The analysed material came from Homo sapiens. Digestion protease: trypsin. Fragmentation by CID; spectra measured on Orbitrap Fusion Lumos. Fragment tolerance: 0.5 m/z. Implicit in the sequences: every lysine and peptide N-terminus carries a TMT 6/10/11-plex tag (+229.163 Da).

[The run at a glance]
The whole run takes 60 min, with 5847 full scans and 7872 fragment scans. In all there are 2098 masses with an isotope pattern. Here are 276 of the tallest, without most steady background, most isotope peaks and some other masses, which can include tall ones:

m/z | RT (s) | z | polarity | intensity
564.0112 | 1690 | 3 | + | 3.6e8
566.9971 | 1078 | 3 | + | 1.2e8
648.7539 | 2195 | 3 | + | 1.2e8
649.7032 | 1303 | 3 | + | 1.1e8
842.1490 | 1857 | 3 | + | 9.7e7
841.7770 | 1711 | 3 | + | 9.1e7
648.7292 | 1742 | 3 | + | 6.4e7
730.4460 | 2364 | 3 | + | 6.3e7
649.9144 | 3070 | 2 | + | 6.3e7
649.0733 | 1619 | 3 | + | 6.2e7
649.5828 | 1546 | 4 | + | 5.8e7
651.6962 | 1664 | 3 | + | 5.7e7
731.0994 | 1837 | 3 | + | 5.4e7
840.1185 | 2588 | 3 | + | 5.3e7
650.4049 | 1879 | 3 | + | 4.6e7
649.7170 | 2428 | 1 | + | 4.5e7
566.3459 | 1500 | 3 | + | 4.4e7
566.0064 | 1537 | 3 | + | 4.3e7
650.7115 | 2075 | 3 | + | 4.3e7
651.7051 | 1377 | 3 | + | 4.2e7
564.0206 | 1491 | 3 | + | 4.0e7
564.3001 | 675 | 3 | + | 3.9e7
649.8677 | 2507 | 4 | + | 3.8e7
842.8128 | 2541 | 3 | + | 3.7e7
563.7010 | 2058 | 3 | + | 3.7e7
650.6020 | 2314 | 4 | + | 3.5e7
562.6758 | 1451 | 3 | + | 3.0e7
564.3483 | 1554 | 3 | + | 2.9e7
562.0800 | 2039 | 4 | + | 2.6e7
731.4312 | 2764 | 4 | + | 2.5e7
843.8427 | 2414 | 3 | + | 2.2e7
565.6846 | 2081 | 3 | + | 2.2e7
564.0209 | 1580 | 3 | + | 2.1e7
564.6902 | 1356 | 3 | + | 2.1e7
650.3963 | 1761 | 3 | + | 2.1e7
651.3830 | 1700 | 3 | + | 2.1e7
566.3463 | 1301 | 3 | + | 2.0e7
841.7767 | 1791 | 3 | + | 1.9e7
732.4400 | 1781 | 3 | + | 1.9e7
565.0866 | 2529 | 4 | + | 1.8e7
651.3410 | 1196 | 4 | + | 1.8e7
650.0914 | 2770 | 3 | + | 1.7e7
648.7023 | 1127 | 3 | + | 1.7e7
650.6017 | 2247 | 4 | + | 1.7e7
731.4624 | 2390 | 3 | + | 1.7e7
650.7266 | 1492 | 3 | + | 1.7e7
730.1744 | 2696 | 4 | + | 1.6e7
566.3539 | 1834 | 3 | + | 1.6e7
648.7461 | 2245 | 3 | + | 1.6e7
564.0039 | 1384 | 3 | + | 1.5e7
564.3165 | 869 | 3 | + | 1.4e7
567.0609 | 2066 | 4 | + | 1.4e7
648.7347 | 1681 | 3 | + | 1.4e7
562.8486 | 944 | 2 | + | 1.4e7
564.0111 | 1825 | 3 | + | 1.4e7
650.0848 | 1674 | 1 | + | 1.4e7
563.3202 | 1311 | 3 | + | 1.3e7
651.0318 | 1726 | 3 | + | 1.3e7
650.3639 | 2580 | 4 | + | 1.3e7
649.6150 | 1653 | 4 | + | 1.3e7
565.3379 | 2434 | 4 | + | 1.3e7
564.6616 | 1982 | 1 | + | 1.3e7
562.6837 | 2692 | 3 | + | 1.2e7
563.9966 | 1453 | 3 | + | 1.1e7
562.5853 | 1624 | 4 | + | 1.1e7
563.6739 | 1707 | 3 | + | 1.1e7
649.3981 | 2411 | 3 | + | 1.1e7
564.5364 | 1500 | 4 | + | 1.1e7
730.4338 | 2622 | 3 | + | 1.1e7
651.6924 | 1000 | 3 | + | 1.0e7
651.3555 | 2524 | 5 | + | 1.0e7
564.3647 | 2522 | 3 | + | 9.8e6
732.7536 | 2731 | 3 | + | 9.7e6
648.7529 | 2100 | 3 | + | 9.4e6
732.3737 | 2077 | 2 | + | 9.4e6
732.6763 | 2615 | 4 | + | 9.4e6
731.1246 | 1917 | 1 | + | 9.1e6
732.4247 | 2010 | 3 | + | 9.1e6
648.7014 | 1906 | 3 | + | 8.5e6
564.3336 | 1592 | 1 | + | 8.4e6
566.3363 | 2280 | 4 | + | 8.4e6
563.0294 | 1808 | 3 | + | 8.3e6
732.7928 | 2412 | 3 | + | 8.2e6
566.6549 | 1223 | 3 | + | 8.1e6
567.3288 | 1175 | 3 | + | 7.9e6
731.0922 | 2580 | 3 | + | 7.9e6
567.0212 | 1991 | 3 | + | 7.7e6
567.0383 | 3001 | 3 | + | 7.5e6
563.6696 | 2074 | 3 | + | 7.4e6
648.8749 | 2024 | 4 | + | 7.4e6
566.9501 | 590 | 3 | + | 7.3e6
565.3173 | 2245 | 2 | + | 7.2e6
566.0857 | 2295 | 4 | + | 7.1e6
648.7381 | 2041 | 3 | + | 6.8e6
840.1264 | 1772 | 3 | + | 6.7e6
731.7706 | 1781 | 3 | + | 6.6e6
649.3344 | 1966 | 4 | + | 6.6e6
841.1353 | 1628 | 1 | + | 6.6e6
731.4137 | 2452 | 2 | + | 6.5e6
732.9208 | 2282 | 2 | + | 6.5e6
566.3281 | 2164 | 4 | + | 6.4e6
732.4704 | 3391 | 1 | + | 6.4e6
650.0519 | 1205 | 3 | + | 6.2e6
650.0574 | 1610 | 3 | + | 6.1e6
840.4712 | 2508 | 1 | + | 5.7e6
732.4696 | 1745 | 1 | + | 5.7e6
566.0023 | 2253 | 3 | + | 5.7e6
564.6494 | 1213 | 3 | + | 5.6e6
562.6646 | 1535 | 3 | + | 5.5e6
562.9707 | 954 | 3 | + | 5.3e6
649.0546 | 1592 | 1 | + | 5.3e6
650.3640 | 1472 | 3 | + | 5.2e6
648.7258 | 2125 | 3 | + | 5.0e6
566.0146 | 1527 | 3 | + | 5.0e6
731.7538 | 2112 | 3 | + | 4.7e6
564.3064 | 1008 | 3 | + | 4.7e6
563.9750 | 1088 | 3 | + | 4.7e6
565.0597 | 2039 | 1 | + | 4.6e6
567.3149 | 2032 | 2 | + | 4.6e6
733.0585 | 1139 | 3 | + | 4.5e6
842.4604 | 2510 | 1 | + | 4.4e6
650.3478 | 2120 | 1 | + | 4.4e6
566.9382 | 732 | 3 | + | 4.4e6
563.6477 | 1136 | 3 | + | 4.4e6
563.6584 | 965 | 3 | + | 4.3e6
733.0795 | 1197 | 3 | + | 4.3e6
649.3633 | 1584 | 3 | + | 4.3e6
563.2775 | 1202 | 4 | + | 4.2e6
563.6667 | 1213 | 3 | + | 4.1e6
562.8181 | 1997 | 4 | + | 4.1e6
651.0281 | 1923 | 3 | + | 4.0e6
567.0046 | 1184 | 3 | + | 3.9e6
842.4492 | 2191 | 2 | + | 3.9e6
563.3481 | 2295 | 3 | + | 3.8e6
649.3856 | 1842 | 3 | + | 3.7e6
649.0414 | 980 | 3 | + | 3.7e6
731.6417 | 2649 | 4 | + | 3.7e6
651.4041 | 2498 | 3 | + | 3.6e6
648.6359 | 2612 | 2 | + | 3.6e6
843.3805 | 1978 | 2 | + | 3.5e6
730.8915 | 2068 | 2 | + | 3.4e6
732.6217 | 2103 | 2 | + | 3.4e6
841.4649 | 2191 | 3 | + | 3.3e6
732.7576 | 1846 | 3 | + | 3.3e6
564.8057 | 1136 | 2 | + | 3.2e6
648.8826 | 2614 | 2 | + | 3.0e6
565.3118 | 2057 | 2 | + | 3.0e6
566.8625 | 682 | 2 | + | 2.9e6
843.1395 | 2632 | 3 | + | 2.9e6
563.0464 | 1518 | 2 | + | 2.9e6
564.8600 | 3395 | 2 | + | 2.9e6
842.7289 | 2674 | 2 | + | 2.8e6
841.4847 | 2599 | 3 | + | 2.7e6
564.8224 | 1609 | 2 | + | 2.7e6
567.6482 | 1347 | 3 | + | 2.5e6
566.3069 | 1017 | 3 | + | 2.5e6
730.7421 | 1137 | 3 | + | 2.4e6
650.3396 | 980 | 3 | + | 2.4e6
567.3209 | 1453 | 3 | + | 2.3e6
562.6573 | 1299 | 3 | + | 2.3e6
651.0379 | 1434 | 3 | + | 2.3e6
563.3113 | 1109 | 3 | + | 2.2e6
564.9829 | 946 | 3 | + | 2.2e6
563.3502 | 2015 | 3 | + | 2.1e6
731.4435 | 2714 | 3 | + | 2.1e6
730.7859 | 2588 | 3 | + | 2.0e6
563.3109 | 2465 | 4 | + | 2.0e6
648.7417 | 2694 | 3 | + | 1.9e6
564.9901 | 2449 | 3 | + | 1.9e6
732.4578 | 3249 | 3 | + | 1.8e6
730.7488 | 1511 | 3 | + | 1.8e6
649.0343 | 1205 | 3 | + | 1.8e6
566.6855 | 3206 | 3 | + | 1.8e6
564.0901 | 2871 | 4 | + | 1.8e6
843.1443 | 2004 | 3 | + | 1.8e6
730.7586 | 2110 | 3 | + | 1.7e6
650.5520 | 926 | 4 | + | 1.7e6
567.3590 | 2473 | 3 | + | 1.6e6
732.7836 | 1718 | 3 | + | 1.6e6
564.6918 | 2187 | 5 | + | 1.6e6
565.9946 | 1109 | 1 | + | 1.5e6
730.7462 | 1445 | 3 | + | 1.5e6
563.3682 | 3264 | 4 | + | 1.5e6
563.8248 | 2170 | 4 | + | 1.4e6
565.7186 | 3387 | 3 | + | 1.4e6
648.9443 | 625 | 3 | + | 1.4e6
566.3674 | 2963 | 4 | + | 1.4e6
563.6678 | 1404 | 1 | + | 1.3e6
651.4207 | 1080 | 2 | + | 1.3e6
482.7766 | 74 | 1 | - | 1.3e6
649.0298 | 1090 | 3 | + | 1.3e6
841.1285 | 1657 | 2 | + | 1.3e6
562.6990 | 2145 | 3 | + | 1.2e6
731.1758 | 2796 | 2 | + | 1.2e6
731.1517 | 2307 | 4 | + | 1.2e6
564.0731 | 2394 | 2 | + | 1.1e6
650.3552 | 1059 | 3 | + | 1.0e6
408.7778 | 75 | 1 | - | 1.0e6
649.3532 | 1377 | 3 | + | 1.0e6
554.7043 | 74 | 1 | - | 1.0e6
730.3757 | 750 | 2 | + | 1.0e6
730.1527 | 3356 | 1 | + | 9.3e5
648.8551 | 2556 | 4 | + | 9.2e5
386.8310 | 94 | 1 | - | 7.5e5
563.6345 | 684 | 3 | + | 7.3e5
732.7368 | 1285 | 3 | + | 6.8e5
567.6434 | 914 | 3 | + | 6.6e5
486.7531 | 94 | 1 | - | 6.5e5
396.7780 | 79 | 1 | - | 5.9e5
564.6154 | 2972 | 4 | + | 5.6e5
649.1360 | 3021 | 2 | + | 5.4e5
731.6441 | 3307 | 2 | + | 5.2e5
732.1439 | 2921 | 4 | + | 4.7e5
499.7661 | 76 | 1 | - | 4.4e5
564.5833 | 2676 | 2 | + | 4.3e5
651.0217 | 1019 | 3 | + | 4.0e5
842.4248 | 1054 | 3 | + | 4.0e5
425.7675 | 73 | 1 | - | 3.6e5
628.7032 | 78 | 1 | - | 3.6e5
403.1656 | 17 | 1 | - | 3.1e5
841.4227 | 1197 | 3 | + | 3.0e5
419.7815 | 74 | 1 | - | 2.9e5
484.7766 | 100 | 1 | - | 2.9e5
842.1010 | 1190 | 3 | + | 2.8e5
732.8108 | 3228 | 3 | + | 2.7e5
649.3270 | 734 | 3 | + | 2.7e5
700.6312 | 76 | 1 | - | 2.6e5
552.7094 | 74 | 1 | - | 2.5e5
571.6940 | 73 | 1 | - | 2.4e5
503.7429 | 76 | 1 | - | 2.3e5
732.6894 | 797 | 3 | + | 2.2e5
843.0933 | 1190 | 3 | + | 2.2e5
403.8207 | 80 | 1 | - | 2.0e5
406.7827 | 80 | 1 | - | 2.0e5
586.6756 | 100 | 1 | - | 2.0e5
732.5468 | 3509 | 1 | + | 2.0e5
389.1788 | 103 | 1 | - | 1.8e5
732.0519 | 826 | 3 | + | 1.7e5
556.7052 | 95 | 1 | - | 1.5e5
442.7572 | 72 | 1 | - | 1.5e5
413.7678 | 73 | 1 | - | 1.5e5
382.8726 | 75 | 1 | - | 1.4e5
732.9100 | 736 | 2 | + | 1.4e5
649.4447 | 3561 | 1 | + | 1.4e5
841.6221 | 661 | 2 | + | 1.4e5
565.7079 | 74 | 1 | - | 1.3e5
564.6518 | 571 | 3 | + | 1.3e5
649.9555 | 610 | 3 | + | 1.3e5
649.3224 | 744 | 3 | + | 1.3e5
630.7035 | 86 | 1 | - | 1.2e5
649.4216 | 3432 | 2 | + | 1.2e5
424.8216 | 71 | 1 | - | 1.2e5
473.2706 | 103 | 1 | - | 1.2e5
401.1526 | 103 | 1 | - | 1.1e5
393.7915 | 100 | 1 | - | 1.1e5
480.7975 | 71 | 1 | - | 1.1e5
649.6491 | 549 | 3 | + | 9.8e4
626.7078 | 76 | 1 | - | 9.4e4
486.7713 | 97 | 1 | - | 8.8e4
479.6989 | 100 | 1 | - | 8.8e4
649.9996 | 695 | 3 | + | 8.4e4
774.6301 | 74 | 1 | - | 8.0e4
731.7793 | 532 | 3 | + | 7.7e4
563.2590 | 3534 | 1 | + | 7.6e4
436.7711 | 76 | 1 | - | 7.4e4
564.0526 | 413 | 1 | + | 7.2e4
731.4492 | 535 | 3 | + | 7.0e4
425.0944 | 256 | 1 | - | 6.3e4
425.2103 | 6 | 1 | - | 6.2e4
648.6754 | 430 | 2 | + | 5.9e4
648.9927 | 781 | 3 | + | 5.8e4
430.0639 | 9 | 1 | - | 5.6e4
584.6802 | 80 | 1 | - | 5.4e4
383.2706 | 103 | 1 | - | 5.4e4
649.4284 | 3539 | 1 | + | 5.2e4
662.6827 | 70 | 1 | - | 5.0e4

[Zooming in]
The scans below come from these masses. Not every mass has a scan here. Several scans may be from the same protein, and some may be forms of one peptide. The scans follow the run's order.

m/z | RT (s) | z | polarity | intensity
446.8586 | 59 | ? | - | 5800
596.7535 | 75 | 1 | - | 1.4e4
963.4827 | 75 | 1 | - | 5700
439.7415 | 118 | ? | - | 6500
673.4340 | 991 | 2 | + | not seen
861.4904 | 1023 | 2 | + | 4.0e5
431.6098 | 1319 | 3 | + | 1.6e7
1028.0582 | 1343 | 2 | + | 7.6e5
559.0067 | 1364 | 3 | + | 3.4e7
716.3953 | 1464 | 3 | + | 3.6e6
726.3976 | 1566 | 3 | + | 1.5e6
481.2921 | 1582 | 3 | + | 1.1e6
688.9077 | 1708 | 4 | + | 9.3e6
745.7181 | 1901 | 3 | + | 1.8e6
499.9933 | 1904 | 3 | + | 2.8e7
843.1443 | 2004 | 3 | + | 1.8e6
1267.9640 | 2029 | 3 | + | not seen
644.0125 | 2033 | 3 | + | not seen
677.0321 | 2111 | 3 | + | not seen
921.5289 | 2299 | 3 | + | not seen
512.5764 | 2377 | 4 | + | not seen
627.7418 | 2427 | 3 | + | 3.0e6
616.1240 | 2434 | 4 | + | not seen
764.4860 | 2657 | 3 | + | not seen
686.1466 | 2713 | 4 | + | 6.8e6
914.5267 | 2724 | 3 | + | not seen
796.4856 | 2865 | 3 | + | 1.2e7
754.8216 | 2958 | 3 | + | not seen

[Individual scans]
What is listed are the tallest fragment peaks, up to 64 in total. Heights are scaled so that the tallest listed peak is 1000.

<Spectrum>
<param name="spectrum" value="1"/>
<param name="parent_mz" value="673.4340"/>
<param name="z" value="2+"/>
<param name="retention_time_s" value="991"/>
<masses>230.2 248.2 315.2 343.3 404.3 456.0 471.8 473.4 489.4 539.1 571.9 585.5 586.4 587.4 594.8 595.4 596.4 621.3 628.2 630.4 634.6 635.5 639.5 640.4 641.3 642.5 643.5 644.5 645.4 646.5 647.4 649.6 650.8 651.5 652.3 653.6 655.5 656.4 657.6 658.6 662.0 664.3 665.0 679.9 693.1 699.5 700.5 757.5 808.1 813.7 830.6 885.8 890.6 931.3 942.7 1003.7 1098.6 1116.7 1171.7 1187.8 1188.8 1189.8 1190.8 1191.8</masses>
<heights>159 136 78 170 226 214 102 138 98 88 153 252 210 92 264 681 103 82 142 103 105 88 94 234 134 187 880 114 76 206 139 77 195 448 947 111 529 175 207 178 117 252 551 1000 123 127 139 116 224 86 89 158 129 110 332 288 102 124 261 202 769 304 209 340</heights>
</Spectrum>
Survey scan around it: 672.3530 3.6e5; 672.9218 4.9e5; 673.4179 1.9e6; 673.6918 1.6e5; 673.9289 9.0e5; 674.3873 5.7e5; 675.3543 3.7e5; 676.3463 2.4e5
Labelled peaks: 404.3 = y_3+ +TQR | 890.6 = y_5+ +KE | 1003.7 = y_6+ +I | 343.3 = b_1+ +I | 813.7 = b_3+ +IK | 942.7 = b_4+ +E | 1171.7 = b_6+ +TQ | 315.2 = a_1+
Call: IIKETQR
Assignment confidence: 90%
From: Ubiquitin-conjugating enzyme E2 N (UBE2N, P61088) (or a close relative)

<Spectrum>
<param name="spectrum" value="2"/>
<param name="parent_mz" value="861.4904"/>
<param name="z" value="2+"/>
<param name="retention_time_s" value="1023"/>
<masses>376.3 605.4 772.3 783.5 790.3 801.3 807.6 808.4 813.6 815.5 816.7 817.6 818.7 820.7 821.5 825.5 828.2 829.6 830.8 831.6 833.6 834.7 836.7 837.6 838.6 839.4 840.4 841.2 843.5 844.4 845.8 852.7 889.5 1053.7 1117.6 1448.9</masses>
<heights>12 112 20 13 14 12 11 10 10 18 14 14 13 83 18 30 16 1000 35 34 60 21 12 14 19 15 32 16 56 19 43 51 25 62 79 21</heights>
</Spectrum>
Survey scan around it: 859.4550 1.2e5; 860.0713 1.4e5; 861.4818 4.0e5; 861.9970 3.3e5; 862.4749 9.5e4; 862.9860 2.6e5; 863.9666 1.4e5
Labelled peaks: 376.3 = y_1+ +K | 605.4 = y_3+ +TQ | 833.6 = y_5+ +ID | 889.5 = b_5+ | 1117.6 = b_7+ +ID | 852.7 = precursor-H2O++ | 834.7 = y_5+ isotope
Call: LM[Oxidation]RQDIDTQK
Assignment confidence: 90%
From: DNA repair protein RAD50 (RAD50, Q92878)

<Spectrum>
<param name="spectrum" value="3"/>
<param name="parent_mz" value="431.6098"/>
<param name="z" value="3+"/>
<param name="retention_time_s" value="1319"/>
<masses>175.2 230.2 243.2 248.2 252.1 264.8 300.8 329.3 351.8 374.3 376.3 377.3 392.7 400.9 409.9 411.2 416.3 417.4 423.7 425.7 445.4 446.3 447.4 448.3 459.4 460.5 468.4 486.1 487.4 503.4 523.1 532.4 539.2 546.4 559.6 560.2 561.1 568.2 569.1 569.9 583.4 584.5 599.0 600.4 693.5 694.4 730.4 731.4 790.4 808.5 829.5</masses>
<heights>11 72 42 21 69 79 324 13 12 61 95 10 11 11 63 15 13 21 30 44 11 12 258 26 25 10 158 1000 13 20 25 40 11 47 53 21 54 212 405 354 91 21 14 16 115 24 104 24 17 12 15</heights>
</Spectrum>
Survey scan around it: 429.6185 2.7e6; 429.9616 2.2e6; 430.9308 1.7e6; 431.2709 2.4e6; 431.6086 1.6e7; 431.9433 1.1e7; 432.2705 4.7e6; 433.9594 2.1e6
Labelled peaks: 376.3 = y_1+ +K | 447.4 = y_2+ +A | 546.4 = y_3+ +V | 693.5 = y_4+ +F | 243.2 = b_2++ +VR | 300.8 = b_3++ +D | 374.3 = b_4++ +F | 423.7 = b_5++ +V | 459.4 = b_6++ +A | 468.4 = b_2-NH3+ | 583.4 = b_3-NH3+ | 730.4 = b_4-NH3+ | 377.3 = y_1+ isotope | 448.3 = y_2+ isotope | 584.5 = b_3-NH3+ isotope | 694.4 = y_4+ isotope | 731.4 = b_4-NH3+ isotope
Call: VRDFVAK
Assignment confidence: 99%
From: Sortilin (SORT1, Q99523)

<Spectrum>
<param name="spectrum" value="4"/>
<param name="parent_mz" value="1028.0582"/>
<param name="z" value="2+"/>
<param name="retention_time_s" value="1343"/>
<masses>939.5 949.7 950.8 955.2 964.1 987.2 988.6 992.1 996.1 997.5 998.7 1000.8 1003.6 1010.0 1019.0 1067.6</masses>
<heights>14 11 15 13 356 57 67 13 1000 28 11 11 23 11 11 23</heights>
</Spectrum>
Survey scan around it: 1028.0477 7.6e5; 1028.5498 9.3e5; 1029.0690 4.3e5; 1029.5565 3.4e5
Labelled peaks: 988.6 = y_10+ | 1067.6 = b_5+
Call: KM[Oxidation]M[Oxidation]ADEALGSGLVSR
Assignment confidence: 60%
From: Delta(3,5)-Delta(2,4)-dienoyl-CoA isomerase, mitochondrial (ECH1, Q13011), if the peptide is right

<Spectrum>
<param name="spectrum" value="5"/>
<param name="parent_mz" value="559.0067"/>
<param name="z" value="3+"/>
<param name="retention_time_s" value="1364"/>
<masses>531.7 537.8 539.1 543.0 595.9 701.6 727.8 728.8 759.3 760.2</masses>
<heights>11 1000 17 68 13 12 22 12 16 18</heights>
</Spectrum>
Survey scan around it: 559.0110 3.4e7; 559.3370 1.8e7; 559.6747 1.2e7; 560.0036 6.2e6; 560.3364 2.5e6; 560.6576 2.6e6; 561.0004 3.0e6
Labelled peaks: -
Call: M[Oxidation]IKETLPNVR
Assignment confidence: 90%
From: Protein Dr1 (DR1, Q01658)

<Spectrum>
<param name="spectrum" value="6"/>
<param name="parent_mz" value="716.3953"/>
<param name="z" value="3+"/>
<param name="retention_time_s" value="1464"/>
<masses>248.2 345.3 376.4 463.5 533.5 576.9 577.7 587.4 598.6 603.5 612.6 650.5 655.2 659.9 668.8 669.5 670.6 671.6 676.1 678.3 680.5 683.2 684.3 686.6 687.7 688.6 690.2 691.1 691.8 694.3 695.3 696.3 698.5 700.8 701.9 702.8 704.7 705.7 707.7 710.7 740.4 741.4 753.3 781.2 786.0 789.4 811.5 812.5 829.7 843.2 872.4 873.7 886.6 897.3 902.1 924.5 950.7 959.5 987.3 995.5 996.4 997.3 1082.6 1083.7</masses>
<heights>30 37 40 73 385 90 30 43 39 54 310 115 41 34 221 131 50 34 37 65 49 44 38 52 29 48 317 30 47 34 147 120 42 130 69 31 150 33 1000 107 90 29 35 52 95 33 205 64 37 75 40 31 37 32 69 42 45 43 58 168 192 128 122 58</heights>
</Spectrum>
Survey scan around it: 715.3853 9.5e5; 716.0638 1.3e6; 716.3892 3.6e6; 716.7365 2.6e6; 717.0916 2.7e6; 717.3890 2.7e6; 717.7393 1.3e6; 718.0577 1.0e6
Labelled peaks: 376.4 = y_1+ +K | 740.4 = y_4+ +M[Dioxidation]NS | 811.5 = y_5+ +A | 924.5 = y_6+ +I | 995.5 = y_7+ +A | 1082.6 = y_8+ +S | 902.1 = y_12++ | 345.3 = b_1+ +D | 950.7 = b_4+ +KFT | 533.5 = b_5++ +D | 576.9 = b_6++ +S | 612.6 = b_7++ +A | 668.8 = b_8++ +I | 704.7 = b_9++ +A | 786.0 = b_10++ +M[Dioxidation] | 886.6 = b_12++ +NS | 695.3 = b_9-H2O++ | 710.7 = precursor-H2O+++ | 741.4 = y_4+ isotope | 812.5 = y_5+ isotope | 1083.7 = y_8+ isotope
Call: DKFTDSAIAM[Dioxidation]NSK
Assignment confidence: 90%
From: Ataxin-2-like protein (ATXN2L, Q8WWM7)

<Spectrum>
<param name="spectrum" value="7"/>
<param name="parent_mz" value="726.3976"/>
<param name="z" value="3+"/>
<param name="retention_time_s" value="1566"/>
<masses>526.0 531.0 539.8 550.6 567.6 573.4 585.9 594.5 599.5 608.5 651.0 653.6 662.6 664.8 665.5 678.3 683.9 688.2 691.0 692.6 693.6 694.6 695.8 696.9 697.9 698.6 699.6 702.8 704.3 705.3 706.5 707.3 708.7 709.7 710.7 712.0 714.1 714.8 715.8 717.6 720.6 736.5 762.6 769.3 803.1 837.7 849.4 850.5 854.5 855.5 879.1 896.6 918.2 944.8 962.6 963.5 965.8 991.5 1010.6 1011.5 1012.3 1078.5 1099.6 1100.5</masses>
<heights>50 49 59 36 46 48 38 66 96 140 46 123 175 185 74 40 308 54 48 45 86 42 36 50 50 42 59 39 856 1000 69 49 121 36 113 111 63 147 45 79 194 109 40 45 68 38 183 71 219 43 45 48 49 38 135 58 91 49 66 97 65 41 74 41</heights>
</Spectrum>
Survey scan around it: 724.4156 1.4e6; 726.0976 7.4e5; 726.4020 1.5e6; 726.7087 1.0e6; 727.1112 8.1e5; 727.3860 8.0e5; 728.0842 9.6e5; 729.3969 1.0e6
Labelled peaks: 573.4 = y_5+ | 736.5 = y_6+ +Y | 849.4 = y_7+ +L | 962.6 = y_8+ +L | 1099.6 = y_9+ +H | 662.6 = y_11++ +HS | 854.5 = b_6+ | 991.5 = b_7+ +H | 1078.5 = b_8+ +S | 539.8 = b_8++ | 608.5 = b_9++ +H | 664.8 = b_10++ +L | 599.5 = b_9-H2O++ | 720.6 = precursor-H2O+++ | 850.5 = y_7+ isotope | 855.5 = b_6+ isotope | 1100.5 = y_9+ isotope
Call: LNGPQDHSHLLYSTIPR
Assignment confidence: 99%
From: Catenin delta-1 (CTNND1, O60716)

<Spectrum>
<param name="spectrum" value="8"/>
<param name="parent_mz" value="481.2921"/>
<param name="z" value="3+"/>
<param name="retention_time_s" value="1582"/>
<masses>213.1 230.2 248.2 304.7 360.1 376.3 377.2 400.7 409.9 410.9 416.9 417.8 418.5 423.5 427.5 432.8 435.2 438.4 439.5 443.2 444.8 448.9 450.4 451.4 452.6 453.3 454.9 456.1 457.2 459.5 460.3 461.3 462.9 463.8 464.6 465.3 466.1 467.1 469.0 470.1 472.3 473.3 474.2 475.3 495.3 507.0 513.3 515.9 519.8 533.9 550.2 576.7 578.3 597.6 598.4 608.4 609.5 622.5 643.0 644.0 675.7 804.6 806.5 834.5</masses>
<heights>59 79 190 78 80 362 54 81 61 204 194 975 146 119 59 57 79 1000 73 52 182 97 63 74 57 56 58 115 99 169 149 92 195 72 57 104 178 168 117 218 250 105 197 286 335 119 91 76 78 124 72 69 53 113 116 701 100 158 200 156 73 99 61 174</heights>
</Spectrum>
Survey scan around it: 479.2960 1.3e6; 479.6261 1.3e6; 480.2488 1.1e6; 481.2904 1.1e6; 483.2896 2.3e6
Labelled peaks: 376.3 = y_1+ +K | 622.5 = y_3+ +FV | 834.5 = y_5+ +PD | 417.8 = y_5++ | 495.3 = b_2+ +QH | 248.2 = b_2++ | 608.4 = b_3+ +L | 304.7 = b_3++ | 410.9 = b_5++ +PD | 533.9 = b_7++ or y_7-H2O++ | 377.2 = y_1+ isotope | 609.5 = b_3+ isotope
Call: QHLPDFVK
Assignment confidence: 95%
From: Centrosome-associated protein 350 (CEP350, Q5VT06)

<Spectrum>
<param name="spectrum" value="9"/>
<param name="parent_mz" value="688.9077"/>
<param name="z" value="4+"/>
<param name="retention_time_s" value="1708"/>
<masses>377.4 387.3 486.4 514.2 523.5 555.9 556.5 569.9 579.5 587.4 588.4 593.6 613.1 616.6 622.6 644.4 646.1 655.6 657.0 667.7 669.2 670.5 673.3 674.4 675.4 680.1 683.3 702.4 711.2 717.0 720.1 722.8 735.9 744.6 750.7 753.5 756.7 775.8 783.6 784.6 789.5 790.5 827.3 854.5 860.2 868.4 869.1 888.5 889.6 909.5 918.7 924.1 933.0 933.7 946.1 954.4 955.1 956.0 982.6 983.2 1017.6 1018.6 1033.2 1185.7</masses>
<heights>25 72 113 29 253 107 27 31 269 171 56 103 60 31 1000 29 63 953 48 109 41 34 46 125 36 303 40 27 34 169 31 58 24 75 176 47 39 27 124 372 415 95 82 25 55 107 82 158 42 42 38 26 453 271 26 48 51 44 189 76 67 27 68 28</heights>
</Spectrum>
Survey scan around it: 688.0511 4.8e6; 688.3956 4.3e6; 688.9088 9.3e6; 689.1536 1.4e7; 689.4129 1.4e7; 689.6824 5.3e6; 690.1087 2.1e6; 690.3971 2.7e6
Labelled peaks: 387.3 = y_3+ +LVR | 486.4 = y_4+ +V | 587.4 = y_5+ +T | 789.5 = y_7+ +TT | 888.5 = y_8+ +V | 1017.6 = y_9+ +E | 1185.7 = y_11+ +PA | 593.6 = y_11++ | 735.9 = y_14++ +VGE | 784.6 = b_10++ | 523.5 = b_10+++ | 555.9 = b_11+++ +P | 868.4 = b_12++ +A | 579.5 = b_12+++ | 933.0 = b_13++ +E | 622.6 = b_13+++ | 982.6 = b_14++ +V | 655.6 = b_14+++ | 1033.2 = b_15++ +T | 827.3 = b_19+++ | 670.5 = y_6-H2O+ | 588.4 = y_5+ isotope | 790.5 = y_7+ isotope | 889.6 = y_8+ isotope | 1018.6 = y_9+ isotope
Call: ELKREPAVGEPAEVTTTVLVR
Assignment confidence: 99%
From: Intercellular adhesion molecule 1 (ICAM1, P05362)

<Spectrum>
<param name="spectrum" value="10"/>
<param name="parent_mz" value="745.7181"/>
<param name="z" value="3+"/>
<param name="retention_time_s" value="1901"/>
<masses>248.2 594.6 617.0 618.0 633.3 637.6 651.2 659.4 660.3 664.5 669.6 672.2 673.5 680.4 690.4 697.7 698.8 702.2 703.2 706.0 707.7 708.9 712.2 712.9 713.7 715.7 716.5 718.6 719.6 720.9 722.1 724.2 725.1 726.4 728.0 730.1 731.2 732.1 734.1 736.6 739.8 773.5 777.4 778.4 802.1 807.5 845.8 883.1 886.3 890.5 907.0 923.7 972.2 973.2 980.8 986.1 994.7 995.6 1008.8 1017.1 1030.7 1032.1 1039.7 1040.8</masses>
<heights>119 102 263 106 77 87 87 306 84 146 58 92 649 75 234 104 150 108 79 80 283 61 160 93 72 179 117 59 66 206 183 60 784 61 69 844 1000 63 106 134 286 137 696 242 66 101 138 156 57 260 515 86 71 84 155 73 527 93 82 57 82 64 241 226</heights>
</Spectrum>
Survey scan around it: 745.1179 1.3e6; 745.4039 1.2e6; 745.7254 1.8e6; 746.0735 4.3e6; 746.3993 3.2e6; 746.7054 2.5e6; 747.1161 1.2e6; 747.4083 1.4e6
Labelled peaks: -
Call: no reliable match

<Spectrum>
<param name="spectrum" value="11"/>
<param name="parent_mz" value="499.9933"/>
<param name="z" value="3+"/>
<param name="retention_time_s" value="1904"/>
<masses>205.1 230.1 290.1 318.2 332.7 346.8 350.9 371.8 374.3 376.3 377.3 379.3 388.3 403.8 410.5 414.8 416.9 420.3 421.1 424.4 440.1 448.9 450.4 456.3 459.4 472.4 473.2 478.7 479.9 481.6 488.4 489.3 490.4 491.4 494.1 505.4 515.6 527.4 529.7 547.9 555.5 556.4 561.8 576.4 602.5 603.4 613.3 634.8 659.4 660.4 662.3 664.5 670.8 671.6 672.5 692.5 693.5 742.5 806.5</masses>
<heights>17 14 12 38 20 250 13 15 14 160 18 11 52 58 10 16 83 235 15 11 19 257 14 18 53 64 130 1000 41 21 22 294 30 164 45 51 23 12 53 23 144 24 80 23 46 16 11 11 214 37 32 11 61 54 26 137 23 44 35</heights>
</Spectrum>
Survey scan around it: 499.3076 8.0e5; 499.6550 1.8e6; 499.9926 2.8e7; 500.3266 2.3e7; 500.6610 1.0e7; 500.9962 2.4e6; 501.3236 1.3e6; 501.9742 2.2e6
Labelled peaks: 376.3 = y_1+ +K | 489.3 = y_2+ +L | 602.5 = y_3+ +L | 659.4 = y_4+ +G | 806.5 = y_5+ +M[Oxidation] | 403.8 = y_5++ | 555.5 = b_3+ +LLV | 692.5 = b_4+ +H | 346.8 = b_4++ | 420.3 = b_5++ +M[Oxidation] | 448.9 = b_6++ +G | 505.4 = b_7++ +L | 561.8 = b_8++ +L | 377.3 = y_1+ isotope | 490.4 = y_2+ isotope | 556.4 = b_3+ isotope | 603.4 = y_3+ isotope | 660.4 = y_4+ isotope | 693.5 = b_4+ isotope
Call: LLVHM[Oxidation]GLLK
Assignment confidence: 99%
From: Ran GTPase-activating protein 1 (RANGAP1, P46060)

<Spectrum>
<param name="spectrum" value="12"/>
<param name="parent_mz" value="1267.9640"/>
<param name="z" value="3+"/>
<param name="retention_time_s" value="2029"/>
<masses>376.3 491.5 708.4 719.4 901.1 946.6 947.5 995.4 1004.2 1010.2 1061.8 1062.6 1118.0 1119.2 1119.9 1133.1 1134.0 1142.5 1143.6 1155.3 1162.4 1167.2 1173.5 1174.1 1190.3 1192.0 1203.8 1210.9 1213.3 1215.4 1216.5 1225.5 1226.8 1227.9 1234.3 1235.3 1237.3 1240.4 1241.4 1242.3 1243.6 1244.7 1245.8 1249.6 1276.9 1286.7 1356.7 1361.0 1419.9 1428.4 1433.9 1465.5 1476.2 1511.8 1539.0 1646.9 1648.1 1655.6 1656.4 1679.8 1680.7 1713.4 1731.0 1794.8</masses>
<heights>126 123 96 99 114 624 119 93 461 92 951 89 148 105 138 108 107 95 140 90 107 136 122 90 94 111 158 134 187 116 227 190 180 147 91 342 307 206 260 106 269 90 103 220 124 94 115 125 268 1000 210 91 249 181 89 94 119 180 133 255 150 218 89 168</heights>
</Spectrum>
Labelled peaks: 376.3 = y_1+ +K | 491.5 = y_2+ +D | 719.4 = y_4+ +LD | 946.6 = y_7+ +GGI | 1679.8 = y_14+ | 1794.8 = y_15+ +D | 1243.6 = b_8+ | 1004.2 = b_12++ | 1192.0 = b_15++ +DNF | 1428.4 = b_20++ | 1713.4 = b_26++ | 1539.0 = y_23-H2O++ | 1476.2 = b_22-H2O++ | 1646.9 = b_25-H2O++ | 1061.8 = b_13++ or y_8+ | 947.5 = y_7+ isotope | 1244.7 = b_8+ isotope | 1680.7 = y_14+ isotope
Call: INHLEYEDQYKDDNFGEGNDGGILDDK isolated at M+1
Assignment confidence: 90%
From: Double-strand-break repair protein rad21 homolog (RAD21, O60216)

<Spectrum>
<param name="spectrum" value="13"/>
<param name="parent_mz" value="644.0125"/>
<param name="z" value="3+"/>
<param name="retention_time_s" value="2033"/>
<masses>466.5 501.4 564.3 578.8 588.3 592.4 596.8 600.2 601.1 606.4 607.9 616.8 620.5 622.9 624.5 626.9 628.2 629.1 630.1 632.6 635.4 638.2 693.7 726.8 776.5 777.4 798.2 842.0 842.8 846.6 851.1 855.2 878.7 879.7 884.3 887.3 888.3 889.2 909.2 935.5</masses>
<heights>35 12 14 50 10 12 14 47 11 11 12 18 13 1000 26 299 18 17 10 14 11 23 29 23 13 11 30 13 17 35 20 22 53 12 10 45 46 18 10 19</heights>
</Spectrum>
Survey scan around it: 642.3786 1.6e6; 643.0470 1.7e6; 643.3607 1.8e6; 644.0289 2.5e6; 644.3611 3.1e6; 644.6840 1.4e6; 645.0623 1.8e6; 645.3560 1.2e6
Labelled peaks: -
Call: no peptide assigned

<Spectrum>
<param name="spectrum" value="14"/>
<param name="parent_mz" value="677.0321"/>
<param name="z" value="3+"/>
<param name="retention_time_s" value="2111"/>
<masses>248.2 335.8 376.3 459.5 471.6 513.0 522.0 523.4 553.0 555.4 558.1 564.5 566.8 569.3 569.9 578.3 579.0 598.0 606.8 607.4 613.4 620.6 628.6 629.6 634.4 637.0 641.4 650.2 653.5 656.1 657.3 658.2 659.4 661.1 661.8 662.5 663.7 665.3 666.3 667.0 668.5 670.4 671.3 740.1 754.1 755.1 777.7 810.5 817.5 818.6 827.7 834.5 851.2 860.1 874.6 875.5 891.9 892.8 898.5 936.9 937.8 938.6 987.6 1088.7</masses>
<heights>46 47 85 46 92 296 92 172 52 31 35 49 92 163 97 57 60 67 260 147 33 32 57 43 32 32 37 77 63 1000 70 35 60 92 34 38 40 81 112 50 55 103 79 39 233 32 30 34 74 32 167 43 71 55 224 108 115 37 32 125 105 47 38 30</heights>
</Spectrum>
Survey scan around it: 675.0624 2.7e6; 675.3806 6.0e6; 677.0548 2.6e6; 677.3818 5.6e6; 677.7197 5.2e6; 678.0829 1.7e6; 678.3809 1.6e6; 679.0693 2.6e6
Labelled peaks: 376.3 = y_1+ +K | 523.4 = y_2+ +M[Oxidation] | 670.4 = y_3+ +F | 817.5 = y_4+ +F | 874.6 = y_5+ +G | 987.6 = y_6+ +L | 1088.7 = y_7+ +T | 471.6 = b_6++ | 522.0 = b_7++ +T | 606.8 = b_9++ +LG | 754.1 = b_11++ +FF | 827.7 = b_12++ +M[Oxidation] | 513.0 = b_7-H2O++ | 569.3 = b_8-H2O++ | 818.6 = y_4+ isotope | 875.5 = y_5+ isotope
Call: HGFNQQTLGFFM[Oxidation]K
Assignment confidence: 99%
From: CAAX prenyl protease 1 homolog (ZMPSTE24, O75844)

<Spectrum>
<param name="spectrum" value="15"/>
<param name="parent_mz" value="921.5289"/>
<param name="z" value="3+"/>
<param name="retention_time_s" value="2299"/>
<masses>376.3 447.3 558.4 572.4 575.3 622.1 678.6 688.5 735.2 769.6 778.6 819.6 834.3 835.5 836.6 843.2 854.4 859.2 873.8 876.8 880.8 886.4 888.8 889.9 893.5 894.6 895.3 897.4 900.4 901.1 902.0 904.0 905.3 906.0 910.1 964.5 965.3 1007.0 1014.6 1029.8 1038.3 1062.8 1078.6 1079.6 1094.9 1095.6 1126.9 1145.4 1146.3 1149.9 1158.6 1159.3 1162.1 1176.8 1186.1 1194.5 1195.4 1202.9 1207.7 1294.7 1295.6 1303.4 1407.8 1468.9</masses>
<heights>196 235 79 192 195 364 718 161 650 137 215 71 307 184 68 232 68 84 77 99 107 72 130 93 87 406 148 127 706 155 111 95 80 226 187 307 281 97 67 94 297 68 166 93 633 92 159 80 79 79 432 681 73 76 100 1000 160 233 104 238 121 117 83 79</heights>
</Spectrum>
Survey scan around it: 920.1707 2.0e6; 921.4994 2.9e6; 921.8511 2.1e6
Labelled peaks: 376.3 = y_1+ +K | 447.3 = y_2+ +A | 575.3 = y_3+ +Q | 688.5 = y_4+ +L | 835.5 = y_5+ +M[Oxidation] | 964.5 = y_6+ +E | 1078.6 = y_7+ +N | 1207.7 = y_8+ +E | 1294.7 = y_9+ +S | 1407.8 = y_10+ +L | 1014.6 = b_5+ | 572.4 = b_6++ +E | 622.1 = b_7++ +V | 678.6 = b_8++ +L | 1468.9 = b_9+ +L | 735.2 = b_9++ | 778.6 = b_10++ +S | 843.2 = b_11++ +E | 900.4 = b_12++ +N | 1038.3 = b_14++ +EM[Oxidation] | 1094.9 = b_15++ +L | 1158.6 = b_16++ +Q | 1194.5 = b_17++ +A | 558.4 = y_3-NH3+ | 834.3 = b_11-H2O++ | 769.6 = b_10-H2O++ or b_3-NH3+ | 836.6 = y_5+ isotope | 1079.6 = y_7+ isotope | 1295.6 = y_9+ isotope
Call: KAQEVEVLLSENEM[Oxidation]LQAK
Assignment confidence: 99%
From: GRIP1-associated protein 1 (GRIPAP1, Q4V328)

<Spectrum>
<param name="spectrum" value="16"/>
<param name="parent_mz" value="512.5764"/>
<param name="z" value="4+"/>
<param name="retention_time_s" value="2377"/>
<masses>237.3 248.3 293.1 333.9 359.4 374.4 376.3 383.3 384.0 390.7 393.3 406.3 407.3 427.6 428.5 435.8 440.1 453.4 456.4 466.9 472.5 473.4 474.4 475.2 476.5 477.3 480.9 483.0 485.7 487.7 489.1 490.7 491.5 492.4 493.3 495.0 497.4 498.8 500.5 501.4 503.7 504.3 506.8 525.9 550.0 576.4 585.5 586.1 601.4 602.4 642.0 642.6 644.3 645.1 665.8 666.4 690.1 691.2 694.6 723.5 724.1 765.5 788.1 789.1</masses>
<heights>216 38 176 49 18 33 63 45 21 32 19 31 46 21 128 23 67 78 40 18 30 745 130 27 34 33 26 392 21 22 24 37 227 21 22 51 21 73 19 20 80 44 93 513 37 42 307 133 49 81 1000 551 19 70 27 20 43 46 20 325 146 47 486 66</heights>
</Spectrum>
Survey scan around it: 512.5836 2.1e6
Labelled peaks: 376.3 = y_1+ +K | 473.4 = y_2+ +P | 237.3 = y_2++ | 602.4 = y_3+ +E | 765.5 = y_4+ +Y | 585.5 = b_7++ | 642.0 = b_8++ +I | 723.5 = b_9++ +Y | 788.1 = b_10++ +E | 474.4 = y_2+ isotope
Call: KVLADLAIYEPK
Assignment confidence: 99%
From: Large ribosomal subunit protein bL20m (MRPL20, Q9BYC9)

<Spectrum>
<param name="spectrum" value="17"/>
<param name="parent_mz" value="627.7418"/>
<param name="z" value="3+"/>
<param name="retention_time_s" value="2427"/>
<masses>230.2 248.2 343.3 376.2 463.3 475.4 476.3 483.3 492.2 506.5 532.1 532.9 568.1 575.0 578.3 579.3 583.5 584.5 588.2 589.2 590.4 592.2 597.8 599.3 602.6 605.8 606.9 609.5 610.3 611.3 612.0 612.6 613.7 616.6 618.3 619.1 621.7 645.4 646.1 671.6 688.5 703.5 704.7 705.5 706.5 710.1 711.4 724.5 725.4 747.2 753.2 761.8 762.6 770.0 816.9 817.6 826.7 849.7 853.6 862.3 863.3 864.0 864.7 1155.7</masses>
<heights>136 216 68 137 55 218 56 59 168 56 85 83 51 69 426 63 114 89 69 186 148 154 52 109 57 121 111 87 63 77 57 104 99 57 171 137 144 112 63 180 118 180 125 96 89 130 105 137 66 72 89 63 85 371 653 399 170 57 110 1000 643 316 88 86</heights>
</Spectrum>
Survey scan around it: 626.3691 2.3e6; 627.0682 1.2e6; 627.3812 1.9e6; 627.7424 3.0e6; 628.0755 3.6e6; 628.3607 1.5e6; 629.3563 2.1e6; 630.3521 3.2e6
Labelled peaks: 376.2 = y_1+ +K | 463.3 = y_2+ +S | 592.2 = y_3+ +E | 475.4 = y_4++ +K | 532.1 = y_5++ +L | 588.2 = y_6++ +L | 688.5 = y_8++ +IS | 770.0 = y_9++ +Y | 343.3 = b_1+ +I | 506.5 = b_2+ +Y | 645.4 = b_7++ | 710.1 = b_8++ +E | 621.7 = precursor-H2O+++
Call: IYISLLKESK
Assignment confidence: 99%
From: Catenin delta-1 (CTNND1, O60716)

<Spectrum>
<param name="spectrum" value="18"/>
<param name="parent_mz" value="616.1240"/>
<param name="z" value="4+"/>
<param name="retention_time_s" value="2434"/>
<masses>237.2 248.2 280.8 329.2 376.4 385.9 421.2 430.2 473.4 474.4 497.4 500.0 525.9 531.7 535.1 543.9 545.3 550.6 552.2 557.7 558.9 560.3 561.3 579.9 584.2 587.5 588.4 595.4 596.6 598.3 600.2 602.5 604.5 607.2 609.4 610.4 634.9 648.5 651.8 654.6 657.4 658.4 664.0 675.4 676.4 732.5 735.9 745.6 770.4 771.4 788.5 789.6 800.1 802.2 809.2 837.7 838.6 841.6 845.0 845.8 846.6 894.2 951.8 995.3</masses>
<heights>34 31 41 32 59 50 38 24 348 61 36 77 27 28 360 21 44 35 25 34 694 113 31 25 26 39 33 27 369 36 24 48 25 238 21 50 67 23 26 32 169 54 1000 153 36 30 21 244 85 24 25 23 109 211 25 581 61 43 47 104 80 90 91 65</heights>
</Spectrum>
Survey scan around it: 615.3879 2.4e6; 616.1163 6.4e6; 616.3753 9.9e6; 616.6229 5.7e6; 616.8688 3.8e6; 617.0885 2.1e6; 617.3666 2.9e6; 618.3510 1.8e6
Labelled peaks: 376.4 = y_1+ +K | 473.4 = y_2+ +P | 560.3 = y_3+ +S | 675.4 = y_4+ +D | 788.5 = y_5+ +L | 732.5 = y_11++ | 845.8 = y_13++ +IL | 745.6 = b_10++ | 802.2 = b_11++ +L | 837.7 = b_12++ +A | 894.2 = b_13++ +L | 951.8 = b_14++ +D | 995.3 = b_15++ +S | 657.4 = y_4-H2O+ | 770.4 = y_5-H2O+ | 841.6 = y_6-H2O+ | 474.4 = y_2+ isotope | 561.3 = y_3+ isotope | 676.4 = y_4+ isotope | 771.4 = y_5-H2O+ isotope
Call: AGGKILTFDQLALDSPK
Assignment confidence: 99%
From: Large ribosomal subunit protein eL18 (RPL18, Q07020)

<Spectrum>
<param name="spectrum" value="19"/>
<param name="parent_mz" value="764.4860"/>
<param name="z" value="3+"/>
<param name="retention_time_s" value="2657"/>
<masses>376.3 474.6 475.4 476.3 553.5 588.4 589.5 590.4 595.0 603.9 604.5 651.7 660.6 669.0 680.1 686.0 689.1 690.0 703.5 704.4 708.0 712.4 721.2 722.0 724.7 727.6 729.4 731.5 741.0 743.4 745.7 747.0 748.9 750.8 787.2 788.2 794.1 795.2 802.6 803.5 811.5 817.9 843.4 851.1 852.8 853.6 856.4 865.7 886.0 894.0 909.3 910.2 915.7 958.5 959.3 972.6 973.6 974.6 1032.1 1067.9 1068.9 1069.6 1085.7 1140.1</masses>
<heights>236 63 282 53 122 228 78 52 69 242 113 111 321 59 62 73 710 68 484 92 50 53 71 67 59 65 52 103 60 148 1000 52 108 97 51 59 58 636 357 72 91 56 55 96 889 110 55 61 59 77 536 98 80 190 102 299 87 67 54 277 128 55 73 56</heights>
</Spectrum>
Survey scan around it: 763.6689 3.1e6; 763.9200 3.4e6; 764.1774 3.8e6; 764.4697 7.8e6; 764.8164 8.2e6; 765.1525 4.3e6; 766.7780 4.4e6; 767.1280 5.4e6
Labelled peaks: 376.3 = y_1+ +K | 475.4 = y_2+ +V | 588.4 = y_3+ +I | 703.5 = y_4+ +D | 802.6 = y_5+ +V | 915.7 = y_6+ +L | 972.6 = y_7+ +G | 1085.7 = y_8+ +L | 553.5 = b_7++ | 603.9 = b_8++ +T | 660.6 = b_9++ +L | 689.1 = b_10++ +G | 745.7 = b_11++ +L | 795.2 = b_12++ +V | 852.8 = b_13++ +D | 909.3 = b_14++ +I | 958.5 = b_15++ +V | 651.7 = b_9-H2O++ | 476.3 = y_2+ isotope | 589.5 = y_3+ isotope | 704.4 = y_4+ isotope | 803.5 = y_5+ isotope | 973.6 = y_7+ isotope
Call: GGKVFSATLGLVDIVK
Assignment confidence: 99%
From: Poly [ADP-ribose] polymerase 1 (PARP1, P09874)

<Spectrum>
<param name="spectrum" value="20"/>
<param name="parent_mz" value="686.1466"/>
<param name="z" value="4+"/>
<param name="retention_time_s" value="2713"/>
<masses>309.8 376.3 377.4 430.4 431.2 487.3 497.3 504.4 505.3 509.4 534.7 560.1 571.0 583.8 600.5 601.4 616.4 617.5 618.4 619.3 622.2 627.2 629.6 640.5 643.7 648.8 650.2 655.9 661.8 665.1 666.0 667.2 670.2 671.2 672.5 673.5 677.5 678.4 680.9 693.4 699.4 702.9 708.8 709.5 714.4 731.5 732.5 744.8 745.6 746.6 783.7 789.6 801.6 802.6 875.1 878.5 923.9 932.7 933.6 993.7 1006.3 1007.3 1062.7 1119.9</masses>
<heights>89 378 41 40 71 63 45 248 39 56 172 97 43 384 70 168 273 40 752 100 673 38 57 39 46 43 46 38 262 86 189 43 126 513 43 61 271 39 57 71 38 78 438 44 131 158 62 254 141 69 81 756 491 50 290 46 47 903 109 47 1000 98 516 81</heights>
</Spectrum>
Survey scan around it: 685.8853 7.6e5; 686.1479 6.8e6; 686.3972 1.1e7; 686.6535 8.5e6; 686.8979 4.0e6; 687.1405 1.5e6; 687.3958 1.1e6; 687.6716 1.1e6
Labelled peaks: 376.3 = y_1+ +K | 504.4 = y_2+ +Q | 618.4 = y_3+ +N | 309.8 = y_3++ | 731.5 = y_4+ +I | 878.5 = y_5+ +F | 993.7 = y_6+ +D | 571.0 = y_7++ +M[Oxidation] | 509.4 = b_5++ | 560.1 = b_6++ +T | 680.9 = b_8++ +LE | 744.8 = b_9++ +Q | 801.6 = b_10++ +L | 875.1 = b_11++ +M[Oxidation] | 932.7 = b_12++ +D | 1006.3 = b_13++ +F | 1062.7 = b_14++ +I | 1119.9 = b_15++ +N | 487.3 = y_2-NH3+ | 601.4 = y_3-NH3+ | 714.4 = y_4-NH3+ | 616.4 = a_2+ or b_7++ | 377.4 = y_1+ isotope | 505.3 = y_2+ isotope | 619.3 = y_3+ isotope | 732.5 = y_4+ isotope
Call: GKPYLTLEQLM[Oxidation]DFINQK
Assignment confidence: 99%
From: 1-phosphatidylinositol 4,5-bisphosphate phosphodiesterase beta-3 (PLCB3, Q01970)

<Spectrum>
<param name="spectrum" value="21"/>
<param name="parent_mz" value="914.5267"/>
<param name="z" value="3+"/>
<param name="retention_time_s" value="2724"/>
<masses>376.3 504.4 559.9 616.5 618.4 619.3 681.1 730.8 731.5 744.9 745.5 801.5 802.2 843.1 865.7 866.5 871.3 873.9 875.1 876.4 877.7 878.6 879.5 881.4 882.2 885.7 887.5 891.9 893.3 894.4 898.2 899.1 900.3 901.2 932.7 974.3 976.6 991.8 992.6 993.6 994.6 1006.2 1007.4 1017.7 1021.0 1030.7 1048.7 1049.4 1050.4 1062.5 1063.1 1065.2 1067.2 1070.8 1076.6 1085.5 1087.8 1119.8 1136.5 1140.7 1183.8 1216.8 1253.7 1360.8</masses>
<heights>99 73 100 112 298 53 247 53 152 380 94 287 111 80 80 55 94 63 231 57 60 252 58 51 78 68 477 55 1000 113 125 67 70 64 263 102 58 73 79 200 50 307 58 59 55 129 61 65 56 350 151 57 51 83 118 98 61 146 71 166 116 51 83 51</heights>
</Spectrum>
The same neutral mass as scan 20, at another charge and at about the same time. Recurring here: that scan's b_14++, b_15++, y_1+, y_2+, y_3+, y_4+, y_5+ and y_6+.
Labelled peaks: 376.3 = y_1+ +K | 504.4 = y_2+ +Q | 618.4 = y_3+ +N | 731.5 = y_4+ +I | 878.6 = y_5+ +F | 993.6 = y_6+ +D | 1140.7 = y_7+ +M[Oxidation] | 1253.7 = y_8+ +L | 1017.7 = b_5+ | 559.9 = b_6++ +T | 1360.8 = b_8+ +LE | 681.1 = b_8++ | 744.9 = b_9++ +Q | 801.5 = b_10++ +L | 875.1 = b_11++ +M[Oxidation] | 932.7 = b_12++ +D | 1006.2 = b_13++ +F | 1062.5 = b_14++ +I | 1119.8 = b_15++ +N | 1183.8 = b_16++ +Q | 976.6 = y_6-NH3+ | 887.5 = b_4-NH3+ | 616.5 = a_2+ or b_7++ | 619.3 = y_3+ isotope | 879.5 = y_5+ isotope | 994.6 = y_6+ isotope
Call: GKPYLTLEQLM[Oxidation]DFINQK
Assignment confidence: 99%
From: 1-phosphatidylinositol 4,5-bisphosphate phosphodiesterase beta-3 (PLCB3, Q01970)

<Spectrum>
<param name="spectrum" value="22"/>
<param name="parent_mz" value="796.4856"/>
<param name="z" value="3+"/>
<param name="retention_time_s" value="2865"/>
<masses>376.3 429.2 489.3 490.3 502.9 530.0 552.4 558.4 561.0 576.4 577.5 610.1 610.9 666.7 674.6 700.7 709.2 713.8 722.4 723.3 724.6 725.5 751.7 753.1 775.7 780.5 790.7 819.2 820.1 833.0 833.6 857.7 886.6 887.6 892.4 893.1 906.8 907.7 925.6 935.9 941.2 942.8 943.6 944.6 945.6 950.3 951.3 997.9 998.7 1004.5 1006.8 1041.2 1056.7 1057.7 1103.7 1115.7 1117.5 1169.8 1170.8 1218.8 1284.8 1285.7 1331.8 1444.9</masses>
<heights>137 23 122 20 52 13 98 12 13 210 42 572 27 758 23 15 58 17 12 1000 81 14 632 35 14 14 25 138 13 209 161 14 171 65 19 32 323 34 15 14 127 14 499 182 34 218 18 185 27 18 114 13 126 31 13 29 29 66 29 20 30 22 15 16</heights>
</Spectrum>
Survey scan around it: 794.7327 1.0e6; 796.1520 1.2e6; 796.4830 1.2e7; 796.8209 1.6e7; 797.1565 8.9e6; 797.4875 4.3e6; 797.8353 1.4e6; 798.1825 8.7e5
Labelled peaks: 376.3 = y_1+ +K | 489.3 = y_2+ +L | 576.4 = y_3+ +S | 886.6 = y_5+ +YF | 943.6 = y_6+ +G | 1056.7 = y_7+ +L | 1169.8 = y_8+ +L | 1284.8 = y_9+ +D | 502.9 = b_5++ | 552.4 = b_6++ +V | 1218.8 = b_7+ +D | 610.1 = b_7++ | 666.7 = b_8++ +L | 1444.9 = b_9+ +L | 751.7 = b_10++ +G | 833.0 = b_11++ +Y | 906.8 = b_12++ +F | 950.3 = b_13++ +S | 1006.8 = b_14++ +L | 941.2 = b_13-H2O++ | 723.3 = b_9++ or y_4+ | 997.9 = b_14-H2O++ or b_14-NH3++ | 790.7 = precursor-H2O+++ | 490.3 = y_2+ isotope | 577.5 = y_3+ isotope | 887.6 = y_5+ isotope | 944.6 = y_6+ isotope | 1057.7 = y_7+ isotope | 1170.8 = y_8+ isotope | 1285.7 = y_9+ isotope
Call: KAAQFVDLLGYFSLK
Assignment confidence: 99%
From: E3 ubiquitin-protein ligase UBR4 (UBR4, Q5T4S7)

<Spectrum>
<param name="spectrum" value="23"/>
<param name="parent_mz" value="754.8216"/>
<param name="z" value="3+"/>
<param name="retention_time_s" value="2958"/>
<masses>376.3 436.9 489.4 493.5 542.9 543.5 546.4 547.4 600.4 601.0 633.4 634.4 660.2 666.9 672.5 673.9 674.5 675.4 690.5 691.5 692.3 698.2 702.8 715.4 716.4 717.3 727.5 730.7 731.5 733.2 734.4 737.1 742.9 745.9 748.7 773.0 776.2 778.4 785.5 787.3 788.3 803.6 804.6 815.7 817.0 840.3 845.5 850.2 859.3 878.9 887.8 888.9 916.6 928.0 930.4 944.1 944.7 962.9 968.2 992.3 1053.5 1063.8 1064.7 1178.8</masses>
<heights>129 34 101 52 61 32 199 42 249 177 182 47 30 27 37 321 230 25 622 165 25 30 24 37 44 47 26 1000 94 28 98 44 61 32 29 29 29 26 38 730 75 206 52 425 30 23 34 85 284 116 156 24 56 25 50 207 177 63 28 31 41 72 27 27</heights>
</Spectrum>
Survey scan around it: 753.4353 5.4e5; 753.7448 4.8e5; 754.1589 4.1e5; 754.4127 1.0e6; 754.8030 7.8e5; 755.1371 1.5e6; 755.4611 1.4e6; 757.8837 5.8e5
Labelled peaks: 376.3 = y_1+ +K | 489.4 = y_2+ +L | 546.4 = y_3+ +G | 633.4 = y_4+ +S | 690.5 = y_5+ +G | 803.6 = y_6+ +I | 916.6 = y_7+ +L | 1063.8 = y_8+ +F | 1178.8 = y_9+ +D | 436.9 = b_4++ | 542.9 = b_6++ +LV | 600.4 = b_7++ +D | 673.9 = b_8++ +F | 730.7 = b_9++ +L | 787.3 = b_10++ +I | 815.7 = b_11++ +G | 859.3 = b_12++ +S | 887.8 = b_13++ +G | 944.1 = b_14++ +L | 672.5 = y_5-H2O+ | 785.5 = y_6-H2O+ | 850.2 = b_12-H2O++ | 547.4 = y_3+ isotope | 634.4 = y_4+ isotope | 691.5 = y_5+ isotope | 804.6 = y_6+ isotope | 1064.7 = y_8+ isotope
Call: VKSVLVDFLIGSGLK
Assignment confidence: 99%
From: Inositol-3-phosphate synthase 1 (ISYNA1, Q9NPH2)

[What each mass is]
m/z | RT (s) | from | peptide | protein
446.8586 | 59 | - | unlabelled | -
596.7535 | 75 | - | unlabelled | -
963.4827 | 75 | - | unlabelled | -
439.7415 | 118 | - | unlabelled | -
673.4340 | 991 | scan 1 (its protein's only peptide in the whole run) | IIKETQR | UBE2N (or a close relative) (rests on one peptide)
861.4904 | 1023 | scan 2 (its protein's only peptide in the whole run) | LM[Oxidation]RQDIDTQK | RAD50 (rests on one peptide)
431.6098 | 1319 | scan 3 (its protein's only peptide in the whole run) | VRDFVAK | SORT1 (rests on one peptide)
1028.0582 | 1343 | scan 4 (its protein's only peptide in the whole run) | KM[Oxidation]M[Oxidation]ADEALGSGLVSR (uncertain) | ECH1, if the peptide is right (rests on one peptide)
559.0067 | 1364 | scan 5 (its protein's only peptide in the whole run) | M[Oxidation]IKETLPNVR | DR1 (rests on one peptide)
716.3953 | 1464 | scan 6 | DKFTDSAIAM[Dioxidation]NSK | ATXN2L
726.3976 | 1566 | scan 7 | LNGPQDHSHLLYSTIPR | CTNND1
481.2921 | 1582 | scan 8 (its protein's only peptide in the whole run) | QHLPDFVK | CEP350 (rests on one peptide)
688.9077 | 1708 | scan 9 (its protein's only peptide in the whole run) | ELKREPAVGEPAEVTTTVLVR | ICAM1 (rests on one peptide)
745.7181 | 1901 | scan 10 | unlabelled | -
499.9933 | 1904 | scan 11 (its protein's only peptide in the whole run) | LLVHM[Oxidation]GLLK | RANGAP1 (rests on one peptide)
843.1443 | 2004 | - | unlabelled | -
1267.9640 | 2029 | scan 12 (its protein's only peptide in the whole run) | INHLEYEDQYKDDNFGEGNDGGILDDK isolated at M+1 | RAD21 (rests on one peptide)
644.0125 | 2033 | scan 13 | unlabelled | -
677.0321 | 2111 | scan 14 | HGFNQQTLGFFM[Oxidation]K | ZMPSTE24
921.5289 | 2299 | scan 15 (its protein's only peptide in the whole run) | KAQEVEVLLSENEM[Oxidation]LQAK | GRIPAP1 (rests on one peptide)
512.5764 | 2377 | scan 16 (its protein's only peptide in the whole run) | KVLADLAIYEPK | MRPL20 (rests on one peptide)
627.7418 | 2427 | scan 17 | IYISLLKESK | CTNND1
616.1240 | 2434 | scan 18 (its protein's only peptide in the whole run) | AGGKILTFDQLALDSPK | RPL18 (rests on one peptide)
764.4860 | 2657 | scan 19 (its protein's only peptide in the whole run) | GGKVFSATLGLVDIVK | PARP1 (rests on one peptide)
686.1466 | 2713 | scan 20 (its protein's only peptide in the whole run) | GKPYLTLEQLM[Oxidation]DFINQK | PLCB3 (rests on one peptide)
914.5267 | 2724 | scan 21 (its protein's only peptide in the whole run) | GKPYLTLEQLM[Oxidation]DFINQK | PLCB3 (rests on one peptide)
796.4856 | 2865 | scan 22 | KAAQFVDLLGYFSLK | UBR4
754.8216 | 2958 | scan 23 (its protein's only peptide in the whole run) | VKSVLVDFLIGSGLK | ISYNA1 (rests on one peptide)

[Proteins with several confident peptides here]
- Scans 7 and 17: 2 peptides of Catenin delta-1 (CTNND1, O60716). These scans cover residues 85-101 and 667-676 of its 968 residues.